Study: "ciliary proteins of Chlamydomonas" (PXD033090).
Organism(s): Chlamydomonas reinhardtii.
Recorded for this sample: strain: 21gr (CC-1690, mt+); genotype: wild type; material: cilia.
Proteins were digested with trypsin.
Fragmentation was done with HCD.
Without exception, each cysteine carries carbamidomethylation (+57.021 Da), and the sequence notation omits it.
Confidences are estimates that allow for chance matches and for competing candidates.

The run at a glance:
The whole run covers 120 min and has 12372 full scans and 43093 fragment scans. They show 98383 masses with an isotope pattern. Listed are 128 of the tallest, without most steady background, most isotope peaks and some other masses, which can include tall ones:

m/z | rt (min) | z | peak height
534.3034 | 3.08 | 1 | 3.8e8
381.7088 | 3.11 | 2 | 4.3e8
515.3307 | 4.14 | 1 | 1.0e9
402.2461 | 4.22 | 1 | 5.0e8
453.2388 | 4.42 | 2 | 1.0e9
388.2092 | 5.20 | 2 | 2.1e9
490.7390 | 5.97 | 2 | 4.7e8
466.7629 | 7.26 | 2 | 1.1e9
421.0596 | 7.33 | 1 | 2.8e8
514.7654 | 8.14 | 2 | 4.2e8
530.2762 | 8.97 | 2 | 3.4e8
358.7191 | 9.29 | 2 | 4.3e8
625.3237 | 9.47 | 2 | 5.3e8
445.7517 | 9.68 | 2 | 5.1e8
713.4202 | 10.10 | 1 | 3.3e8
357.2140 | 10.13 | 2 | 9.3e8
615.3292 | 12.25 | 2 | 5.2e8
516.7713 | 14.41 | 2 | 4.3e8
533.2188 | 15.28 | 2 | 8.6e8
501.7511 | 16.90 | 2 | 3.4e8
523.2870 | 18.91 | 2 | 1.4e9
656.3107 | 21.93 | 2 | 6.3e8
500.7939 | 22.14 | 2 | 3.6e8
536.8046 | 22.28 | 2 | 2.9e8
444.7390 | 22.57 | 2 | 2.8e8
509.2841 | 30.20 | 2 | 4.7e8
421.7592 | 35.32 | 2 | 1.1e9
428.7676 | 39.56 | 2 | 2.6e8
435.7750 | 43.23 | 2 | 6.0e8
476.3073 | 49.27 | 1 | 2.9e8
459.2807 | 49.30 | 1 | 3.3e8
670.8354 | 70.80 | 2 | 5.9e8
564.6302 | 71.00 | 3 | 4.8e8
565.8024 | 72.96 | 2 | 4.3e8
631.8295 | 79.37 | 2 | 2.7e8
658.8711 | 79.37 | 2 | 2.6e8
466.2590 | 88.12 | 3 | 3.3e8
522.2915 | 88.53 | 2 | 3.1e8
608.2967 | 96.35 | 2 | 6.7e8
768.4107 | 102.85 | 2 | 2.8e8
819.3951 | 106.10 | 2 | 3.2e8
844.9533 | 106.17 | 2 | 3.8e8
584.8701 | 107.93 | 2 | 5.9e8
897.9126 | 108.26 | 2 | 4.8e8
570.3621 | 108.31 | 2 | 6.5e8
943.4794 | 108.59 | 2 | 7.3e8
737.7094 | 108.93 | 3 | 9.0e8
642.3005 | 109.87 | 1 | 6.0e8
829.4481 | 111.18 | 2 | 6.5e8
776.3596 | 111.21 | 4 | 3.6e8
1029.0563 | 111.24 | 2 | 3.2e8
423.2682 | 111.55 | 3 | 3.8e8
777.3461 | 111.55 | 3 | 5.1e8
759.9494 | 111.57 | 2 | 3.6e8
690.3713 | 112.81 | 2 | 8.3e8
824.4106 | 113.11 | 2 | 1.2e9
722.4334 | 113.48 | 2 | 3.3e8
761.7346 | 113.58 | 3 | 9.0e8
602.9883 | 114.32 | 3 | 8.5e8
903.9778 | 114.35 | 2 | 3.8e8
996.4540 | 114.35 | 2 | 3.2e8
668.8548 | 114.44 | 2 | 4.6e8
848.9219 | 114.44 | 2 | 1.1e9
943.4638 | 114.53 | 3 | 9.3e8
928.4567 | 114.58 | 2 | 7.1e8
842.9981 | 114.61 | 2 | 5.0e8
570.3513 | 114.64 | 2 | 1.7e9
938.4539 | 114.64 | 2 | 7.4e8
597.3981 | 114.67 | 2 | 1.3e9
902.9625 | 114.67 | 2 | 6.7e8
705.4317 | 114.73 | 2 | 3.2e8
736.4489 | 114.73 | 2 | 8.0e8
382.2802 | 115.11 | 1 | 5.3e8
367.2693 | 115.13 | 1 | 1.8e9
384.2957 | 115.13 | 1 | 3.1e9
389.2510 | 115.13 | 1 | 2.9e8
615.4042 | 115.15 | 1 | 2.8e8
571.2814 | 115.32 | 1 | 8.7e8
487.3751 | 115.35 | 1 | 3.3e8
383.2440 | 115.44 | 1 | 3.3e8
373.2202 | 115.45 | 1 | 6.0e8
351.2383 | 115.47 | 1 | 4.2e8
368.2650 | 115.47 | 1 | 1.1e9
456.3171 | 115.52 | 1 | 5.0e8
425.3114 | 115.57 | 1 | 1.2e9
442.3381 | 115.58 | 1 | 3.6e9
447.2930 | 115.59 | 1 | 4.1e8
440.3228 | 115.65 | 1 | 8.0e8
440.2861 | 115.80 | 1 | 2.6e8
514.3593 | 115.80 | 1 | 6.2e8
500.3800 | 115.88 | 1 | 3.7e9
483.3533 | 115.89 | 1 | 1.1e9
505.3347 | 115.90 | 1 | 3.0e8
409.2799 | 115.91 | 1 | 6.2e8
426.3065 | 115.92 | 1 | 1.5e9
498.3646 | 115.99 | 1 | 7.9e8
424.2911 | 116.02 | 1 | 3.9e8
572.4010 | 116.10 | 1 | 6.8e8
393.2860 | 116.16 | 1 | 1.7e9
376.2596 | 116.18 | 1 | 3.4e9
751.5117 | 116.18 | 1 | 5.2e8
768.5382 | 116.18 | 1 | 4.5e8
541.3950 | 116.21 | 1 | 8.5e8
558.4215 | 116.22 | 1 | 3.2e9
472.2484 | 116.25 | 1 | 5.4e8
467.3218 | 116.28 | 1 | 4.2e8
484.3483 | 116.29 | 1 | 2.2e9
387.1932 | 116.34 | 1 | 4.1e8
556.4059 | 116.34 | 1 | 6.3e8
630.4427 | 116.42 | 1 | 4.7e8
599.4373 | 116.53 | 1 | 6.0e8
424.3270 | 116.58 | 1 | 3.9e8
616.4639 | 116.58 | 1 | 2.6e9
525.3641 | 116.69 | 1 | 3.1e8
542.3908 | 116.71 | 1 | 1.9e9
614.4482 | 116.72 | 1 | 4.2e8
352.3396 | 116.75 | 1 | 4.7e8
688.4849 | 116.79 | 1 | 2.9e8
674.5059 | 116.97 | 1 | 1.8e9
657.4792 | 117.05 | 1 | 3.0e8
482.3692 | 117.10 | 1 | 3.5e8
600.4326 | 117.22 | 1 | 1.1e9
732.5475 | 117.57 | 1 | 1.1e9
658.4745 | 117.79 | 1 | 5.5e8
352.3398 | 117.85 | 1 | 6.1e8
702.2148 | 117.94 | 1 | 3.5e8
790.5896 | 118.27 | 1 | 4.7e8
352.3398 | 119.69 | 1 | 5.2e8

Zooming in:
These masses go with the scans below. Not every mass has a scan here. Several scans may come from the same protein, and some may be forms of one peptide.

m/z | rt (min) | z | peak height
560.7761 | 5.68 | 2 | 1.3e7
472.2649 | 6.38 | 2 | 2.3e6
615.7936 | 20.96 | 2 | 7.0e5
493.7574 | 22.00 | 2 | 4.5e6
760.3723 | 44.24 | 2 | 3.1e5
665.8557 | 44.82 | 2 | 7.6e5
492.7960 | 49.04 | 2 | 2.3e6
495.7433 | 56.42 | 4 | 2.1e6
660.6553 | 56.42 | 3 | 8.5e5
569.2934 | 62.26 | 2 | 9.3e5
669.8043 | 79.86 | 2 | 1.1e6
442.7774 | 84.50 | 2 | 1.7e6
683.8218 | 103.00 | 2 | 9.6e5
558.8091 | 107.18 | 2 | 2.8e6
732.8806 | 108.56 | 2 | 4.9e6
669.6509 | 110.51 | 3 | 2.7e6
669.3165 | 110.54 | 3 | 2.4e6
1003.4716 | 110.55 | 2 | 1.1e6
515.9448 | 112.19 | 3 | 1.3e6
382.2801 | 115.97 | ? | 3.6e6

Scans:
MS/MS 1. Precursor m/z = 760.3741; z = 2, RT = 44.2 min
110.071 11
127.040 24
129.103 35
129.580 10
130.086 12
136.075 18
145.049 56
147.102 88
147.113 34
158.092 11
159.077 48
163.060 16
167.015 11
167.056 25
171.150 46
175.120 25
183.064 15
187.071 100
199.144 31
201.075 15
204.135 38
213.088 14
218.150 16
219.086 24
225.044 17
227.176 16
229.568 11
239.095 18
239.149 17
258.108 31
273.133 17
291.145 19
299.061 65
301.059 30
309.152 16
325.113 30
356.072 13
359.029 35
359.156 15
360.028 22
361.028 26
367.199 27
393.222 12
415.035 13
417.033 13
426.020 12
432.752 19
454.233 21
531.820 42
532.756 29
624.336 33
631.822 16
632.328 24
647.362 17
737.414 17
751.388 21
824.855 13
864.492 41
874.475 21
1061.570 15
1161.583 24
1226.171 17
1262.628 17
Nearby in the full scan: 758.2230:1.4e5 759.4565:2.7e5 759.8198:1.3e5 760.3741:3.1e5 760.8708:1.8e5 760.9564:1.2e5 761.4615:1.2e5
Explained peaks: 147.11 = y1, 204.14 = y2, 367.20 = y3, 454.23 = y4, 624.34 = y6, 737.41 = y7, 874.48 = y8, 1161.58 = y11, 1262.63 = y12, 631.82 = y12++, 187.07 = b2, 258.11 = b3, 359.16 = b4, 129.10 = y1-H2O, 130.09 = y1-NH3, 159.08 = a2, 110.07 = Imm-H, 136.08 = Imm-Y, 632.33 = y12++ M+1
Likeliest peptide: DAATGETHIGLSYGK (99%)
Source protein: Pyruvate kinase (CHLRE_05g234700v5, A0A2K3DST4)

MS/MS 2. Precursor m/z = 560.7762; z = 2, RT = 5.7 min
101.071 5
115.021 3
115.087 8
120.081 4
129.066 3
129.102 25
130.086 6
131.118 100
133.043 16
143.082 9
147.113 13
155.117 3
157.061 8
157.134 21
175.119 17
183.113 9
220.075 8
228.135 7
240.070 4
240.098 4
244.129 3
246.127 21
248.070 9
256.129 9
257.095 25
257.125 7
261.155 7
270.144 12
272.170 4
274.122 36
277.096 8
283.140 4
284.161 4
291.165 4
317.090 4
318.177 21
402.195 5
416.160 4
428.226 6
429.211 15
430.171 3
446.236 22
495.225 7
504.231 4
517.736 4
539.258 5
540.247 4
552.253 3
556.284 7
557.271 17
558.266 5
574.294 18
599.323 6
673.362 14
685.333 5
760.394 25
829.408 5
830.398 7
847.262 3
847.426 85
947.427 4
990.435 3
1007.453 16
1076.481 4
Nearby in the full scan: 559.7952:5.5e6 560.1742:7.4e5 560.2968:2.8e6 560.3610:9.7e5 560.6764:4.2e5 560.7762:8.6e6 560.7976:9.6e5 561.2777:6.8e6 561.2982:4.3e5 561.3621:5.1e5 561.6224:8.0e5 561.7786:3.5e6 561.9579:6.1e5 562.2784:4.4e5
Explained peaks: 147.11 = y1, 261.16 = y2, 318.18 = y3, 446.24 = y4, 574.29 = y5, 673.36 = y6, 760.39 = y7, 847.43 = y8, 1007.45 = y9, 504.23 = y9++, 274.12 = b2, 129.10 = y1-H2O, 130.09 = y1-NH3, 244.13 = y2-NH3, 428.23 = y4-H2O, 429.21 = y4-NH3, 557.27 = y5-NH3, 829.41 = y8-H2O, 830.40 = y8-NH3, 990.44 = y9-NH3, 495.23 = y9-H2O++, 430.17 = b4-H2O, 246.13 = a2, 220.08 = int(CS-CO), 228.14 = int(VQ), 248.07 = int(CS), 257.13 = int(QQ), 402.20 = int(SSVQ), 101.07 = Imm-Q, 133.04 = Imm-C(cam)
Likeliest peptide: LCSSVQQGNK (99%)
Source protein: Pyruvate kinase (CHLRE_05g234700v5, A0A2K3DST4)

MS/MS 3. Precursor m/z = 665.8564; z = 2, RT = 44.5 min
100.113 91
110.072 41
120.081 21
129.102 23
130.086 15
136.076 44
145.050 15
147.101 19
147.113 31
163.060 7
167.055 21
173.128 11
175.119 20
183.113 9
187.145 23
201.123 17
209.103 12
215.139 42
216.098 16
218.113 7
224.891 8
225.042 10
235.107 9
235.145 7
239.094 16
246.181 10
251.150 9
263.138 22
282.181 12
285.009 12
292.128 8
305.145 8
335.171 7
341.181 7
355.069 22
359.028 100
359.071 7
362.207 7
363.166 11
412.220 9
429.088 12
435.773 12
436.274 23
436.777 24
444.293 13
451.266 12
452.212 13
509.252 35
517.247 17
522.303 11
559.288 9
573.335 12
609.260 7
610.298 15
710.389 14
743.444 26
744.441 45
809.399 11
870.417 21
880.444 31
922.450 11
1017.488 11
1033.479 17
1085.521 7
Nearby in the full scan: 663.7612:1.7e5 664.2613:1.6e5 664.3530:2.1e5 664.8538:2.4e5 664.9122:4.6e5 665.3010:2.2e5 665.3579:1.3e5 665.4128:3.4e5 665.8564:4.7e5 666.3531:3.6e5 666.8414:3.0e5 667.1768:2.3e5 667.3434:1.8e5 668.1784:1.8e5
Explained peaks: 147.11 = y1, 246.18 = y2, 809.40 = y7, 880.44 = y8, 1017.49 = y9, 509.25 = y9++, 201.12 = b2, 451.27 = b4, 522.30 = b5, 922.45 = b9, 1085.52 = b10, 129.10 = y1-H2O, 130.09 = y1-NH3, 183.11 = b2-H2O, 173.13 = a2, 110.07 = Imm-H, 136.08 = Imm-Y
Likeliest peptide: VTIHAVGDEYVK (99%)
Source protein: Pyruvate kinase (CHLRE_05g234700v5, A0A2K3DST4)

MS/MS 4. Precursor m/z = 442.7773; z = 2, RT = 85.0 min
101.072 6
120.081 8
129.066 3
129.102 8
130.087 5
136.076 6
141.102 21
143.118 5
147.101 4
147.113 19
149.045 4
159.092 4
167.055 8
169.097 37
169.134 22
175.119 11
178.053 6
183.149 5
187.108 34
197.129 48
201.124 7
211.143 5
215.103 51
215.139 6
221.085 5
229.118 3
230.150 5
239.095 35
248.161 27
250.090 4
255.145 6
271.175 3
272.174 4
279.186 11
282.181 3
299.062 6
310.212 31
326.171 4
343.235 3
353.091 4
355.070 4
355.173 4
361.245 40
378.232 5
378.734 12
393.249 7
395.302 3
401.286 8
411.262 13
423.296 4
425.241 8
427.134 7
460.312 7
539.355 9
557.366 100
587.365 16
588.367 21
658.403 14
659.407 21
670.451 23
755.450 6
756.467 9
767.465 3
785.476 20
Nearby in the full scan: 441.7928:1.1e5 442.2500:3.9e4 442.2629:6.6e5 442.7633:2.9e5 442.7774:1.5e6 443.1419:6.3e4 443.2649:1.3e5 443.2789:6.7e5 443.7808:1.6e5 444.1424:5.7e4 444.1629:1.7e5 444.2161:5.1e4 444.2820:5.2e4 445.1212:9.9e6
Explained peaks: 147.11 = y1, 248.16 = y2, 361.25 = y3, 460.31 = y4, 557.37 = y5, 279.19 = y5++, 670.45 = y6, 785.48 = y7, 215.10 = b2, 425.24 = b4, 129.10 = y1-H2O, 130.09 = y1-NH3, 230.15 = y2-H2O, 343.24 = y3-H2O, 539.36 = y5-H2O, 767.47 = y7-H2O, 187.11 = a2, 169.13 = int(PV-CO), 183.15 = int(IP-CO), 197.13 = int(PV), 201.12 = int(DI-CO), 211.14 = int(IP), 215.14 = int(LT), 229.12 = int(DI), 310.21 = int(IPV), 326.17 = int(DIP), 411.26 = int(PVLT), 423.30 = int(IPVL)
Likeliest peptide: VDIPVLTK (99%)
Source protein: Pyruvate kinase (CHLRE_05g234700v5, A0A2K3DST4)

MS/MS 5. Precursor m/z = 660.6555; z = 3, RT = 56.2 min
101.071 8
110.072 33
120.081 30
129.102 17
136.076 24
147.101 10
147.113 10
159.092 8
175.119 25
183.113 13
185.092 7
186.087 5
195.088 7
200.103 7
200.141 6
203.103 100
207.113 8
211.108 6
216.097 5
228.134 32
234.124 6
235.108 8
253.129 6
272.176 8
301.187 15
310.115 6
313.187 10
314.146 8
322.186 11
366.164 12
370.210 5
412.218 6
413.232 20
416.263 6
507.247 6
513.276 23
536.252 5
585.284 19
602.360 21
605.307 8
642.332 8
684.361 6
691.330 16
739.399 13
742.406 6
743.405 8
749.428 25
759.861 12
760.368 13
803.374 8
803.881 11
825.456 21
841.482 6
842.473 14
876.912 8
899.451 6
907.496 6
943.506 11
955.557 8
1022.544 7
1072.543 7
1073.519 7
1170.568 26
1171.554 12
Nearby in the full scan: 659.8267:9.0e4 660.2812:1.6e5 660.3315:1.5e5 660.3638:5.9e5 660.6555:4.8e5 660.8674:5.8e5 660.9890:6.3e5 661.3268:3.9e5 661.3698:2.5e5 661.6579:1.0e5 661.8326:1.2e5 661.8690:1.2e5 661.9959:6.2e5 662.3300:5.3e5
Explained peaks: 175.12 = y1, 416.26 = y3, 602.36 = y5, 749.43 = y6, 943.51 = y8, 1072.54 = y9, 605.31 = y10++, 691.33 = y12++, 759.86 = y13++, 803.37 = y14++, 876.91 = y15++, 228.13 = b2, 211.11 = b2-NH3, 200.14 = a2, 310.12 = int(HGD), 101.07 = Imm-Q, 110.07 = Imm-H, 120.08 = Imm-F, 760.37 = y13++ M+1, 803.88 = y14++ M+1
Likeliest peptide: LNFSHGDHEGHFSVLQR (99%)
Source protein: Pyruvate kinase (CHLRE_05g234700v5, A0A2K3DST4)

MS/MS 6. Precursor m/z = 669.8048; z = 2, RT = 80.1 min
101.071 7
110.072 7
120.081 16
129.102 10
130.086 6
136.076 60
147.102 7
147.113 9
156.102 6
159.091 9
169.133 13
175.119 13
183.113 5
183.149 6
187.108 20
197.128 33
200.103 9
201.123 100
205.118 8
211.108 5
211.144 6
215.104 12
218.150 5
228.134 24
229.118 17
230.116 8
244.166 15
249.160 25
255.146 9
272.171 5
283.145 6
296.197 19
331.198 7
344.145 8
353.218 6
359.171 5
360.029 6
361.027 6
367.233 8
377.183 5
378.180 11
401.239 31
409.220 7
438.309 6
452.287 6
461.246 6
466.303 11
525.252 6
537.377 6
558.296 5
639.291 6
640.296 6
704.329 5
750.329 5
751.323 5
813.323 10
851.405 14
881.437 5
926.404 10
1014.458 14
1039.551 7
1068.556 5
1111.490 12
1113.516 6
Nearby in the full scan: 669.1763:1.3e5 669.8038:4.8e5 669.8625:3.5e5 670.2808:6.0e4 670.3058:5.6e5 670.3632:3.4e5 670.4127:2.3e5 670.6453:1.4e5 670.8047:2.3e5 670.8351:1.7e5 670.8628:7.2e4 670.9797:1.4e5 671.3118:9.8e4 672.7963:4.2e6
Explained peaks: 147.11 = y1, 218.15 = y2, 378.18 = y3, 525.25 = y4, 639.29 = y5, 229.12 = b2, 344.15 = b3, 129.10 = y1-H2O, 130.09 = y1-NH3, 750.33 = y6-NH3, 211.11 = b2-H2O, 201.12 = a2, 101.07 = Imm-Q, 120.08 = Imm-F
Likeliest peptide: DIDDLQNFCAK (99%)
Source protein: Pyruvate kinase (CHLRE_05g234700v5, A0A2K3DST4)

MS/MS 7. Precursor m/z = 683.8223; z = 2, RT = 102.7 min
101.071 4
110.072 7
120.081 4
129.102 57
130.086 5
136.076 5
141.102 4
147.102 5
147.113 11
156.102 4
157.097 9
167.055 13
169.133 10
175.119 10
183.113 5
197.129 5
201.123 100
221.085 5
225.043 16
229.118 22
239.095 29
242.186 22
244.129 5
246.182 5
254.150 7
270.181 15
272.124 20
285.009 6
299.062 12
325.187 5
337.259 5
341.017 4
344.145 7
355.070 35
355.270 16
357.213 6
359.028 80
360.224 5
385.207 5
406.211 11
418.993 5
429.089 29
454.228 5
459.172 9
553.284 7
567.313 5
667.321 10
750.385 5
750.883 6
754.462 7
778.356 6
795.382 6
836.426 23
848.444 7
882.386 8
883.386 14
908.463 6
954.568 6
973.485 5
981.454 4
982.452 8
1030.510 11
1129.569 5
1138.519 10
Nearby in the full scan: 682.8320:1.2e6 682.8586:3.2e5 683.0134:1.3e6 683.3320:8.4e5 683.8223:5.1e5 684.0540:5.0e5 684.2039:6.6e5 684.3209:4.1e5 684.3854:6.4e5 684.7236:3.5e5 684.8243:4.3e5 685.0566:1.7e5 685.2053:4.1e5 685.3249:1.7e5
Explained peaks: 147.11 = y1, 246.18 = y2, 406.21 = y3, 553.28 = y4, 667.32 = y5, 795.38 = y6, 908.46 = y7, 1138.52 = y9, 229.12 = b2, 344.15 = b3, 459.17 = b4, 129.10 = y1-H2O, 130.09 = y1-NH3, 778.36 = y6-NH3, 201.12 = a2, 101.07 = Imm-Q, 120.08 = Imm-F
Likeliest peptide: DIDDLQNFCVK (99%)
Source protein: Pyruvate kinase (CHLRE_05g234700v5, A0A2K3DST4)

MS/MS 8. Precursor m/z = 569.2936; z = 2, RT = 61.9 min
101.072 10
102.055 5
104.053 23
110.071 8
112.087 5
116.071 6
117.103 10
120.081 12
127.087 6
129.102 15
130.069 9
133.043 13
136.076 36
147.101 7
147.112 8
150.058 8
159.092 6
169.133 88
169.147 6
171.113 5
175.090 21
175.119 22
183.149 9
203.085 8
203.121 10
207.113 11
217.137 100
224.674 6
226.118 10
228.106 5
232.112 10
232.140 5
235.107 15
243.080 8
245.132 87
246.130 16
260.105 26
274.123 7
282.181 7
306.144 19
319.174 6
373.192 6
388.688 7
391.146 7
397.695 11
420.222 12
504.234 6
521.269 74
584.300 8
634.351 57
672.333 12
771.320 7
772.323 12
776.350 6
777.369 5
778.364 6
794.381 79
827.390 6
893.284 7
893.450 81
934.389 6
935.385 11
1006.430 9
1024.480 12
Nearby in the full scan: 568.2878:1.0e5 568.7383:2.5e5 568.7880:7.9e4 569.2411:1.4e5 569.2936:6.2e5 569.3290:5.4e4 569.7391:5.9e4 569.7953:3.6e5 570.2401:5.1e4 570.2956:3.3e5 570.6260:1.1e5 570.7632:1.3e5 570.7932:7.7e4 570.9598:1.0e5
Explained peaks: 175.12 = y1, 232.14 = y2, 319.17 = y3, 420.22 = y4, 521.27 = y5, 634.35 = y6, 794.38 = y7, 397.70 = y7++, 893.45 = y8, 1024.48 = y9, 245.13 = b2, 504.23 = b4, 388.69 = y7-H2O++, 217.14 = a2, 232.11 = int(VC-CO), 260.11 = int(VC), 274.12 = int(CI), 373.19 = int(VCI), 391.15 = int(MVC), 104.05 = Imm-M, 112.09 = Imm-R-NH3, 133.04 = Imm-C(cam)
Likeliest peptide: LMVCITTSGR (99%)
Source protein: Pyruvate kinase (CHLRE_05g234700v5, A0A2K3DST4)

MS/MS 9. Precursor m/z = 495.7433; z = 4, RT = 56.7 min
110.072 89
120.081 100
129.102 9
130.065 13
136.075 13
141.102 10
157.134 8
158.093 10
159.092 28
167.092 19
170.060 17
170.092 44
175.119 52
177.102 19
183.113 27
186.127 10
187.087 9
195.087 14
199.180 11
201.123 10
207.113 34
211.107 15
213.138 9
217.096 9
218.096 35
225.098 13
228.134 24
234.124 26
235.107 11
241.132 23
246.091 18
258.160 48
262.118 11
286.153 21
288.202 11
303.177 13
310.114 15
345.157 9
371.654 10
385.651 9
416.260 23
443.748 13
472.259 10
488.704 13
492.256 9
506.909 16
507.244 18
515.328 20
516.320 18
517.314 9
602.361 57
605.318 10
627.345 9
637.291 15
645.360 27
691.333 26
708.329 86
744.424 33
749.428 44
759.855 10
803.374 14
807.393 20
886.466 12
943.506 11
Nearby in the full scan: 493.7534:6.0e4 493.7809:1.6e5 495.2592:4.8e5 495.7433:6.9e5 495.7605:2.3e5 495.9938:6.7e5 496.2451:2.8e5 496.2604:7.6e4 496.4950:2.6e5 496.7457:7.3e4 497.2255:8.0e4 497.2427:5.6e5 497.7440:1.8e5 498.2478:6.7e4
The same neutral mass as scan 5, in a different charge state and at about the same time. Recurring here: that scan's y3, y5, y6, y8, y10++, y12++, y13++ and y14++.
Explained peaks: 175.12 = y1, 303.18 = y2, 416.26 = y3, 515.33 = y4, 602.36 = y5, 749.43 = y6, 443.75 = y7++, 943.51 = y8, 472.26 = y8++, 605.32 = y10++, 691.33 = y12++, 759.86 = y13++, 506.91 = y13+++, 803.37 = y14++, 228.13 = b2, 158.09 = y1-NH3, 286.15 = y2-NH3, 211.11 = b2-NH3, 167.09 = int(HG-CO), 195.09 = int(HG), 207.11 = int(FS-CO), 217.10 = int(FS-H2O), 225.10 = int(SH), 234.12 = int(NF-CO), 235.11 = int(FS), 262.12 = int(NF), 310.11 = int(HGD), 110.07 = Imm-H, 120.08 = Imm-F, 507.24 = y13+++ M+1
Likeliest peptide: LNFSHGDHEGHFSVLQR (99%)
Source protein: Pyruvate kinase (CHLRE_05g234700v5, A0A2K3DST4)

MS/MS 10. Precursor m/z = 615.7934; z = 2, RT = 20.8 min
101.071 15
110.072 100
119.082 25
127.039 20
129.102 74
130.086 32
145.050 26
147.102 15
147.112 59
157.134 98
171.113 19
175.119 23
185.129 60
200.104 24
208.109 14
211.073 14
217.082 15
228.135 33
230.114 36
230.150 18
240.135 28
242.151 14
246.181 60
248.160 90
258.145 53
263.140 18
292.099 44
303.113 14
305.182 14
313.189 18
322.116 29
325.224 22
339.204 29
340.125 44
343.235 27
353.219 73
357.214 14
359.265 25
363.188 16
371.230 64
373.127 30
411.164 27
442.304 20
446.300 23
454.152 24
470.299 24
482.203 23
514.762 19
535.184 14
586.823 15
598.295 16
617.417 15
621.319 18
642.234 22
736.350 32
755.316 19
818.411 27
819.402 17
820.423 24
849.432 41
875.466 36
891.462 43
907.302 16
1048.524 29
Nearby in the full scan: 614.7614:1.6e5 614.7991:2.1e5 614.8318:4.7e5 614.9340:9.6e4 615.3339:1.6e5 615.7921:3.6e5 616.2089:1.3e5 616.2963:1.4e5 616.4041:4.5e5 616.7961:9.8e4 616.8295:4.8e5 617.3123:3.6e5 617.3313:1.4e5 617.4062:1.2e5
Explained peaks: 147.11 = y1, 248.16 = y2, 363.19 = y3, 820.42 = y7, 891.46 = y8, 514.76 = y9++, 340.13 = b3, 411.16 = b4, 482.20 = b5, 642.23 = b6, 755.32 = b7, 129.10 = y1-H2O, 130.09 = y1-NH3, 230.15 = y2-H2O, 322.12 = b3-H2O, 303.11 = int(AAC), 110.07 = Imm-H
Likeliest peptide: DSHAACLLDTK (99%)
Source protein: Pyruvate kinase (CHLRE_05g234700v5, A0A2K3DST4)

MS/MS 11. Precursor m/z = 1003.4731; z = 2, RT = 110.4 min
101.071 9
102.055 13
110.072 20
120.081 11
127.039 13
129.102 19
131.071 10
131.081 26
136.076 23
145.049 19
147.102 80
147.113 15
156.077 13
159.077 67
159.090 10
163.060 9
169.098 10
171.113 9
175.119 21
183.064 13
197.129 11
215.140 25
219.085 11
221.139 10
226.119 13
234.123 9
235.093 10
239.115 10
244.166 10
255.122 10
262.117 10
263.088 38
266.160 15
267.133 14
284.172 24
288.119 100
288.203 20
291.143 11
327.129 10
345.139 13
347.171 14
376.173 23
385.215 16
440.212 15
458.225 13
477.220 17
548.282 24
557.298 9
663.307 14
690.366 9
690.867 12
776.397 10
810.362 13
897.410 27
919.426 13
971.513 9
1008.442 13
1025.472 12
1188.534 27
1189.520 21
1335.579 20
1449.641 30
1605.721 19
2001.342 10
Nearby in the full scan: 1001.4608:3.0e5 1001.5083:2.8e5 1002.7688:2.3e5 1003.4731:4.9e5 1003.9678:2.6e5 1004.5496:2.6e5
Explained peaks: 147.11 = y1, 284.17 = y2, 385.22 = y3, 548.28 = y4, 663.31 = y5, 897.41 = y7, 1025.47 = y8, 1188.53 = y9, 1449.64 = y11, 1605.72 = y13, 159.08 = b2, 288.12 = b3, 458.23 = b5, 557.30 = b6, 129.10 = y1-H2O, 266.16 = y2-H2O, 1008.44 = y8-NH3, 440.21 = b5-H2O, 131.08 = a2, 171.11 = int(IG), 234.12 = int(NF-CO), 239.12 = int(TH), 262.12 = int(NF), 101.07 = Imm-Q, 102.06 = Imm-E, 110.07 = Imm-H, 120.08 = Imm-F, 136.08 = Imm-Y
Likeliest peptide: SAEIGVNFYQSFDYTHK (99%)
Source protein: Pyruvate kinase (CHLRE_05g234700v5, A0A2K3DST4)

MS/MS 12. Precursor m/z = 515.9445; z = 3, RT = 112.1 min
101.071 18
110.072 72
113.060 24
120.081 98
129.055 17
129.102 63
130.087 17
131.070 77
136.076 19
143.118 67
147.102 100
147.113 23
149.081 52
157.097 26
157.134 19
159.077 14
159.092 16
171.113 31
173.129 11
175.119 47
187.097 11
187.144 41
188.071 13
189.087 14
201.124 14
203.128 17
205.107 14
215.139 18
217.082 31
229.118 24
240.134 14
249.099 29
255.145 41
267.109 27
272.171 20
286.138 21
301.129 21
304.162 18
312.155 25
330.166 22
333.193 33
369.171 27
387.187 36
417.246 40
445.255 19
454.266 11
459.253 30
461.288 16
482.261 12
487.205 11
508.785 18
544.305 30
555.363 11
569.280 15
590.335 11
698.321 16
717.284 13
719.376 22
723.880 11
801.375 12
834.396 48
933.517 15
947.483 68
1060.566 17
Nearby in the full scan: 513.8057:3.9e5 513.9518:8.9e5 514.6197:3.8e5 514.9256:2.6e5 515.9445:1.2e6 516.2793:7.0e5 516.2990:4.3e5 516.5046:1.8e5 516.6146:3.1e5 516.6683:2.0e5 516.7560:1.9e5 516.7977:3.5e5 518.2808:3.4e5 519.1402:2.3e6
Explained peaks: 147.11 = y1, 333.19 = y2, 461.29 = y3, 590.34 = y4, 719.38 = y5, 834.40 = y6, 947.48 = y7, 1060.57 = y8, 723.88 = y12++, 157.10 = b2, 130.09 = y1-NH3, 129.10 = a2, 286.14 = int(GLD), 312.16 = int(LDT-H2O), 330.17 = int(LDT), 387.19 = int(EEK), 487.21 = int(LDEE), 159.09 = Imm-W
Likeliest peptide: VGLDTILDEEKWK (99%)
Source protein: Pyruvate kinase (CHLRE_05g234700v5, A0A2K3DST4)

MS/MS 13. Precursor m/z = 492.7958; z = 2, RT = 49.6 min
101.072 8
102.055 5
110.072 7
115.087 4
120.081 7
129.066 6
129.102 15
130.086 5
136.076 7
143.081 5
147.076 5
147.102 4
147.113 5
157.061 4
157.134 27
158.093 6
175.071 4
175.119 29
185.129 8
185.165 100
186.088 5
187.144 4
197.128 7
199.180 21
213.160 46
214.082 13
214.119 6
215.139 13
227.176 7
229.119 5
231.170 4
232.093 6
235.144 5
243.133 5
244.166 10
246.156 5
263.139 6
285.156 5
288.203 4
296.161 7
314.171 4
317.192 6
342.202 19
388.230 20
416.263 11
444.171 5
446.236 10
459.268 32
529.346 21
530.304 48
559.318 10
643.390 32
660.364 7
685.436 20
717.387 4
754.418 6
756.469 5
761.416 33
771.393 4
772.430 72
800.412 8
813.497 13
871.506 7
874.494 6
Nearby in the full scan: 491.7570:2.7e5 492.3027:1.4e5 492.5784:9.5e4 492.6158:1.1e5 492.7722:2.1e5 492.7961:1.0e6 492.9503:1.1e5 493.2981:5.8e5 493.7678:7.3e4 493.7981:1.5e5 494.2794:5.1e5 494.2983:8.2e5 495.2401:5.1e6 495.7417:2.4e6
Explained peaks: 175.12 = y1, 246.16 = y2, 317.19 = y3, 388.23 = y4, 459.27 = y5, 530.30 = y6, 643.39 = y7, 772.43 = y8, 871.51 = y9, 213.16 = b2, 342.20 = b3, 158.09 = y1-NH3, 754.42 = y8-H2O, 185.17 = a2, 115.09 = int(AA-CO), 143.08 = int(AA), 157.13 = int(LA-CO), 185.13 = int(LA), 214.12 = int(AAA), 215.14 = int(EL-CO), 229.12 = int(VE), 243.13 = int(EL), 285.16 = int(AAAA), 296.16 = int(ELA-H2O), 314.17 = int(ELA), 102.06 = Imm-E
Likeliest peptide: LVELAAAAAR (99%)
Source protein: Pyruvate kinase (CHLRE_05g234700v5, A0A2K3DST4)

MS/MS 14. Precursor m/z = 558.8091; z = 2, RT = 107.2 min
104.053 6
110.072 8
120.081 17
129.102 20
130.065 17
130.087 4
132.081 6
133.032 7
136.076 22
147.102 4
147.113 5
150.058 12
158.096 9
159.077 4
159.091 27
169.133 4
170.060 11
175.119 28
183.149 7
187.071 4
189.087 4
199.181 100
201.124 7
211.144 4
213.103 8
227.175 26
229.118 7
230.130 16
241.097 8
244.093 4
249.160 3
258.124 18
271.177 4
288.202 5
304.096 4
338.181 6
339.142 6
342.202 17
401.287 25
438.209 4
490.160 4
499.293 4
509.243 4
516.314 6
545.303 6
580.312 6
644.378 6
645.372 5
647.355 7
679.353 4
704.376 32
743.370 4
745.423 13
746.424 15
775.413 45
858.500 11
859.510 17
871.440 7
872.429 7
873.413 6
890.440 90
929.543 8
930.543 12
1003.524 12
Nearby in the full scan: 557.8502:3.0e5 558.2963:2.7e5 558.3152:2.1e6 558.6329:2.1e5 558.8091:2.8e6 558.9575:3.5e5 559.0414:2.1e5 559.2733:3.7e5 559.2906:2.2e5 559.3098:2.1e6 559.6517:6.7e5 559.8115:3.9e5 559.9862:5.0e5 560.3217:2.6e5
Explained peaks: 175.12 = y1, 288.20 = y2, 401.29 = y3, 516.31 = y4, 647.36 = y5, 704.38 = y6, 775.41 = y7, 890.44 = y8, 1003.52 = y9, 227.18 = b2, 342.20 = b3, 271.18 = y2-NH3, 872.43 = y8-H2O, 873.41 = y8-NH3, 199.18 = a2, 159.08 = int(DA-CO), 187.07 = int(DA), 201.12 = int(LD-CO), 229.12 = int(LD), 244.09 = int(DAG), 304.10 = int(GMD), 104.05 = Imm-M
Likeliest peptide: LLDAGMDIIR (99%)
Source protein: Pyruvate kinase (CHLRE_05g234700v5, A0A2K3DST4)
Looks chimeric with: WALTVEQLR/2 at m/z 558.32, with 258.12 = b2, 545.30 = y4, 745.42 = y6, 858.50 = y7, 929.54 = y8

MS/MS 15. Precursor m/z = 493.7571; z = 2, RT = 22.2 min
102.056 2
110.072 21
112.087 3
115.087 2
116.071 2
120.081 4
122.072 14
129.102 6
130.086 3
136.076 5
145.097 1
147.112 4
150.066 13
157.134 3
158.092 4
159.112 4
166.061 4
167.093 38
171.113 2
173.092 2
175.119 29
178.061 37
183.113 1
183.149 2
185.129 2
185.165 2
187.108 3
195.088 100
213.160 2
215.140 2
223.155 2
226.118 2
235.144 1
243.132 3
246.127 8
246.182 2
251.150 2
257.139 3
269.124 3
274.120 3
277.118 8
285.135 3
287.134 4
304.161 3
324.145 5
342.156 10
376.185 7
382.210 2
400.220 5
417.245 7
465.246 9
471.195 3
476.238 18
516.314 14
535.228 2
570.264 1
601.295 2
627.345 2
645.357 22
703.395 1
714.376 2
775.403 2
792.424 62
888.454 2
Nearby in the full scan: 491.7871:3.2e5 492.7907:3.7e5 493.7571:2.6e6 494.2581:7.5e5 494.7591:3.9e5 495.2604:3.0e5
Explained peaks: 175.12 = y1, 304.16 = y2, 417.25 = y3, 516.31 = y4, 645.36 = y5, 792.42 = y6, 465.25 = y7++, 195.09 = b2, 342.16 = b3, 471.20 = b4, 570.26 = b5, 158.09 = y1-NH3, 287.13 = y2-NH3, 400.22 = y3-NH3, 627.35 = y5-H2O, 775.40 = y6-NH3, 324.15 = b3-H2O, 167.09 = a2, 185.17 = int(VL-CO), 213.16 = int(VL), 215.14 = int(LE-CO), 243.13 = int(LE), 257.14 = int(HF-CO), 277.12 = int(FE), 285.14 = int(HF), 376.19 = int(FEV), 102.06 = Imm-E, 110.07 = Imm-H, 112.09 = Imm-R-NH3, 120.08 = Imm-F
Likeliest peptide: GHFEVLER (99%)
Source protein: Pyruvate kinase (CHLRE_05g234700v5, A0A2K3DST4)

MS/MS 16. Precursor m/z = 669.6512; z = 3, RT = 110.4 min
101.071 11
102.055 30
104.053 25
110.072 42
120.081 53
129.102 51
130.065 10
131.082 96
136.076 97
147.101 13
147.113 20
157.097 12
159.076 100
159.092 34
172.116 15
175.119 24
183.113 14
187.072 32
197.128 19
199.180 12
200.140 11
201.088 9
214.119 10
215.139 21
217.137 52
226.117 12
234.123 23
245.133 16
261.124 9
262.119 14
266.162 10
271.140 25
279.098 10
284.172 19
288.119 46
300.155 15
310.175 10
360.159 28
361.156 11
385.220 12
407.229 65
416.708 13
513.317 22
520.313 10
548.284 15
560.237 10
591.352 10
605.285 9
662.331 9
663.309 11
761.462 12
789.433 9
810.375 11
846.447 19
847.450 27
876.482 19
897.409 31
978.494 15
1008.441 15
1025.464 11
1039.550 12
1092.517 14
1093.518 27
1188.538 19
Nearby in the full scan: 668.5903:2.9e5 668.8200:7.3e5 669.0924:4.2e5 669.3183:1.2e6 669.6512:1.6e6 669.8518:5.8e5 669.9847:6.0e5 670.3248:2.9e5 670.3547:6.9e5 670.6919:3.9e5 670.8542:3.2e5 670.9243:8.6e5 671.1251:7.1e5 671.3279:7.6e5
Explained peaks: 147.11 = y1, 284.17 = y2, 385.22 = y3, 548.28 = y4, 663.31 = y5, 810.38 = y6, 897.41 = y7, 1025.46 = y8, 1188.54 = y9, 159.08 = b2, 288.12 = b3, 129.10 = y1-H2O, 266.16 = y2-H2O, 1008.44 = y8-NH3, 131.08 = a2, 157.10 = int(GV), 201.09 = int(AE), 214.12 = int(VN), 234.12 = int(NF-CO), 262.12 = int(NF), 271.14 = int(GVN), 279.10 = int(DY), 300.16 = int(EIG), 101.07 = Imm-Q, 102.06 = Imm-E, 110.07 = Imm-H, 120.08 = Imm-F, 136.08 = Imm-Y
Likeliest peptide: SAEIGVNFYQSFDYTHK selected as M+1 (99%)
Source protein: Pyruvate kinase (CHLRE_05g234700v5, A0A2K3DST4)

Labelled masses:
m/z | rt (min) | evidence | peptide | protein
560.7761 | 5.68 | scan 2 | LCSSVQQGNK | Pyruvate kinase (A0A2K3DST4)
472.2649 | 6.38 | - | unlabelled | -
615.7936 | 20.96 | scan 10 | DSHAACLLDTK | Pyruvate kinase (A0A2K3DST4)
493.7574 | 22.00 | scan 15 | GHFEVLER | Pyruvate kinase (A0A2K3DST4)
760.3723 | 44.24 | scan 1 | DAATGETHIGLSYGK | Pyruvate kinase (A0A2K3DST4)
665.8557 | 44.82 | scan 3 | VTIHAVGDEYVK | Pyruvate kinase (A0A2K3DST4)
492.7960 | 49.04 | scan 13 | LVELAAAAAR | Pyruvate kinase (A0A2K3DST4)
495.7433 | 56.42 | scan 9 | LNFSHGDHEGHFSVLQR | Pyruvate kinase (A0A2K3DST4)
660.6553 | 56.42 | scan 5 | LNFSHGDHEGHFSVLQR | Pyruvate kinase (A0A2K3DST4)
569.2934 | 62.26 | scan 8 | LMVCITTSGR | Pyruvate kinase (A0A2K3DST4)
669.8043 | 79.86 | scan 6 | DIDDLQNFCAK | Pyruvate kinase (A0A2K3DST4)
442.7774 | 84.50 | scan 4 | VDIPVLTK | Pyruvate kinase (A0A2K3DST4)
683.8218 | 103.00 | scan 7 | DIDDLQNFCVK | Pyruvate kinase (A0A2K3DST4)
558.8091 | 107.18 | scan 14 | LLDAGMDIIR | Pyruvate kinase (A0A2K3DST4)
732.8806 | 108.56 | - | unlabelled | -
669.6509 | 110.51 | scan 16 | SAEIGVNFYQSFDYTHK selected as M+1 | Pyruvate kinase (A0A2K3DST4)
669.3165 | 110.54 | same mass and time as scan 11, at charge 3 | SAEIGVNFYQSFDYTHK | Pyruvate kinase (A0A2K3DST4)
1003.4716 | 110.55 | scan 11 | SAEIGVNFYQSFDYTHK | Pyruvate kinase (A0A2K3DST4)
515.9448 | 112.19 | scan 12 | VGLDTILDEEKWK | Pyruvate kinase (A0A2K3DST4)
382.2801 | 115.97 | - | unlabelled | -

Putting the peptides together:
- Scans 1, 2, 3, 4, 5, 6, 7, 8, 9, 10, 11, 12, 13, 14, 15 and 16: 14 peptides of Pyruvate kinase (CHLRE_05g234700v5, A0A2K3DST4). These scans cover residues 739-748, 758-765, 850-859, 912-922, 1116-1125, 1174-1183, 1249-1261, 1296-1312, 1321-1331, 1354-1365, 1371-1385, 1439-1446, 1448-1458 and 1609-1625 of its 2306 residues.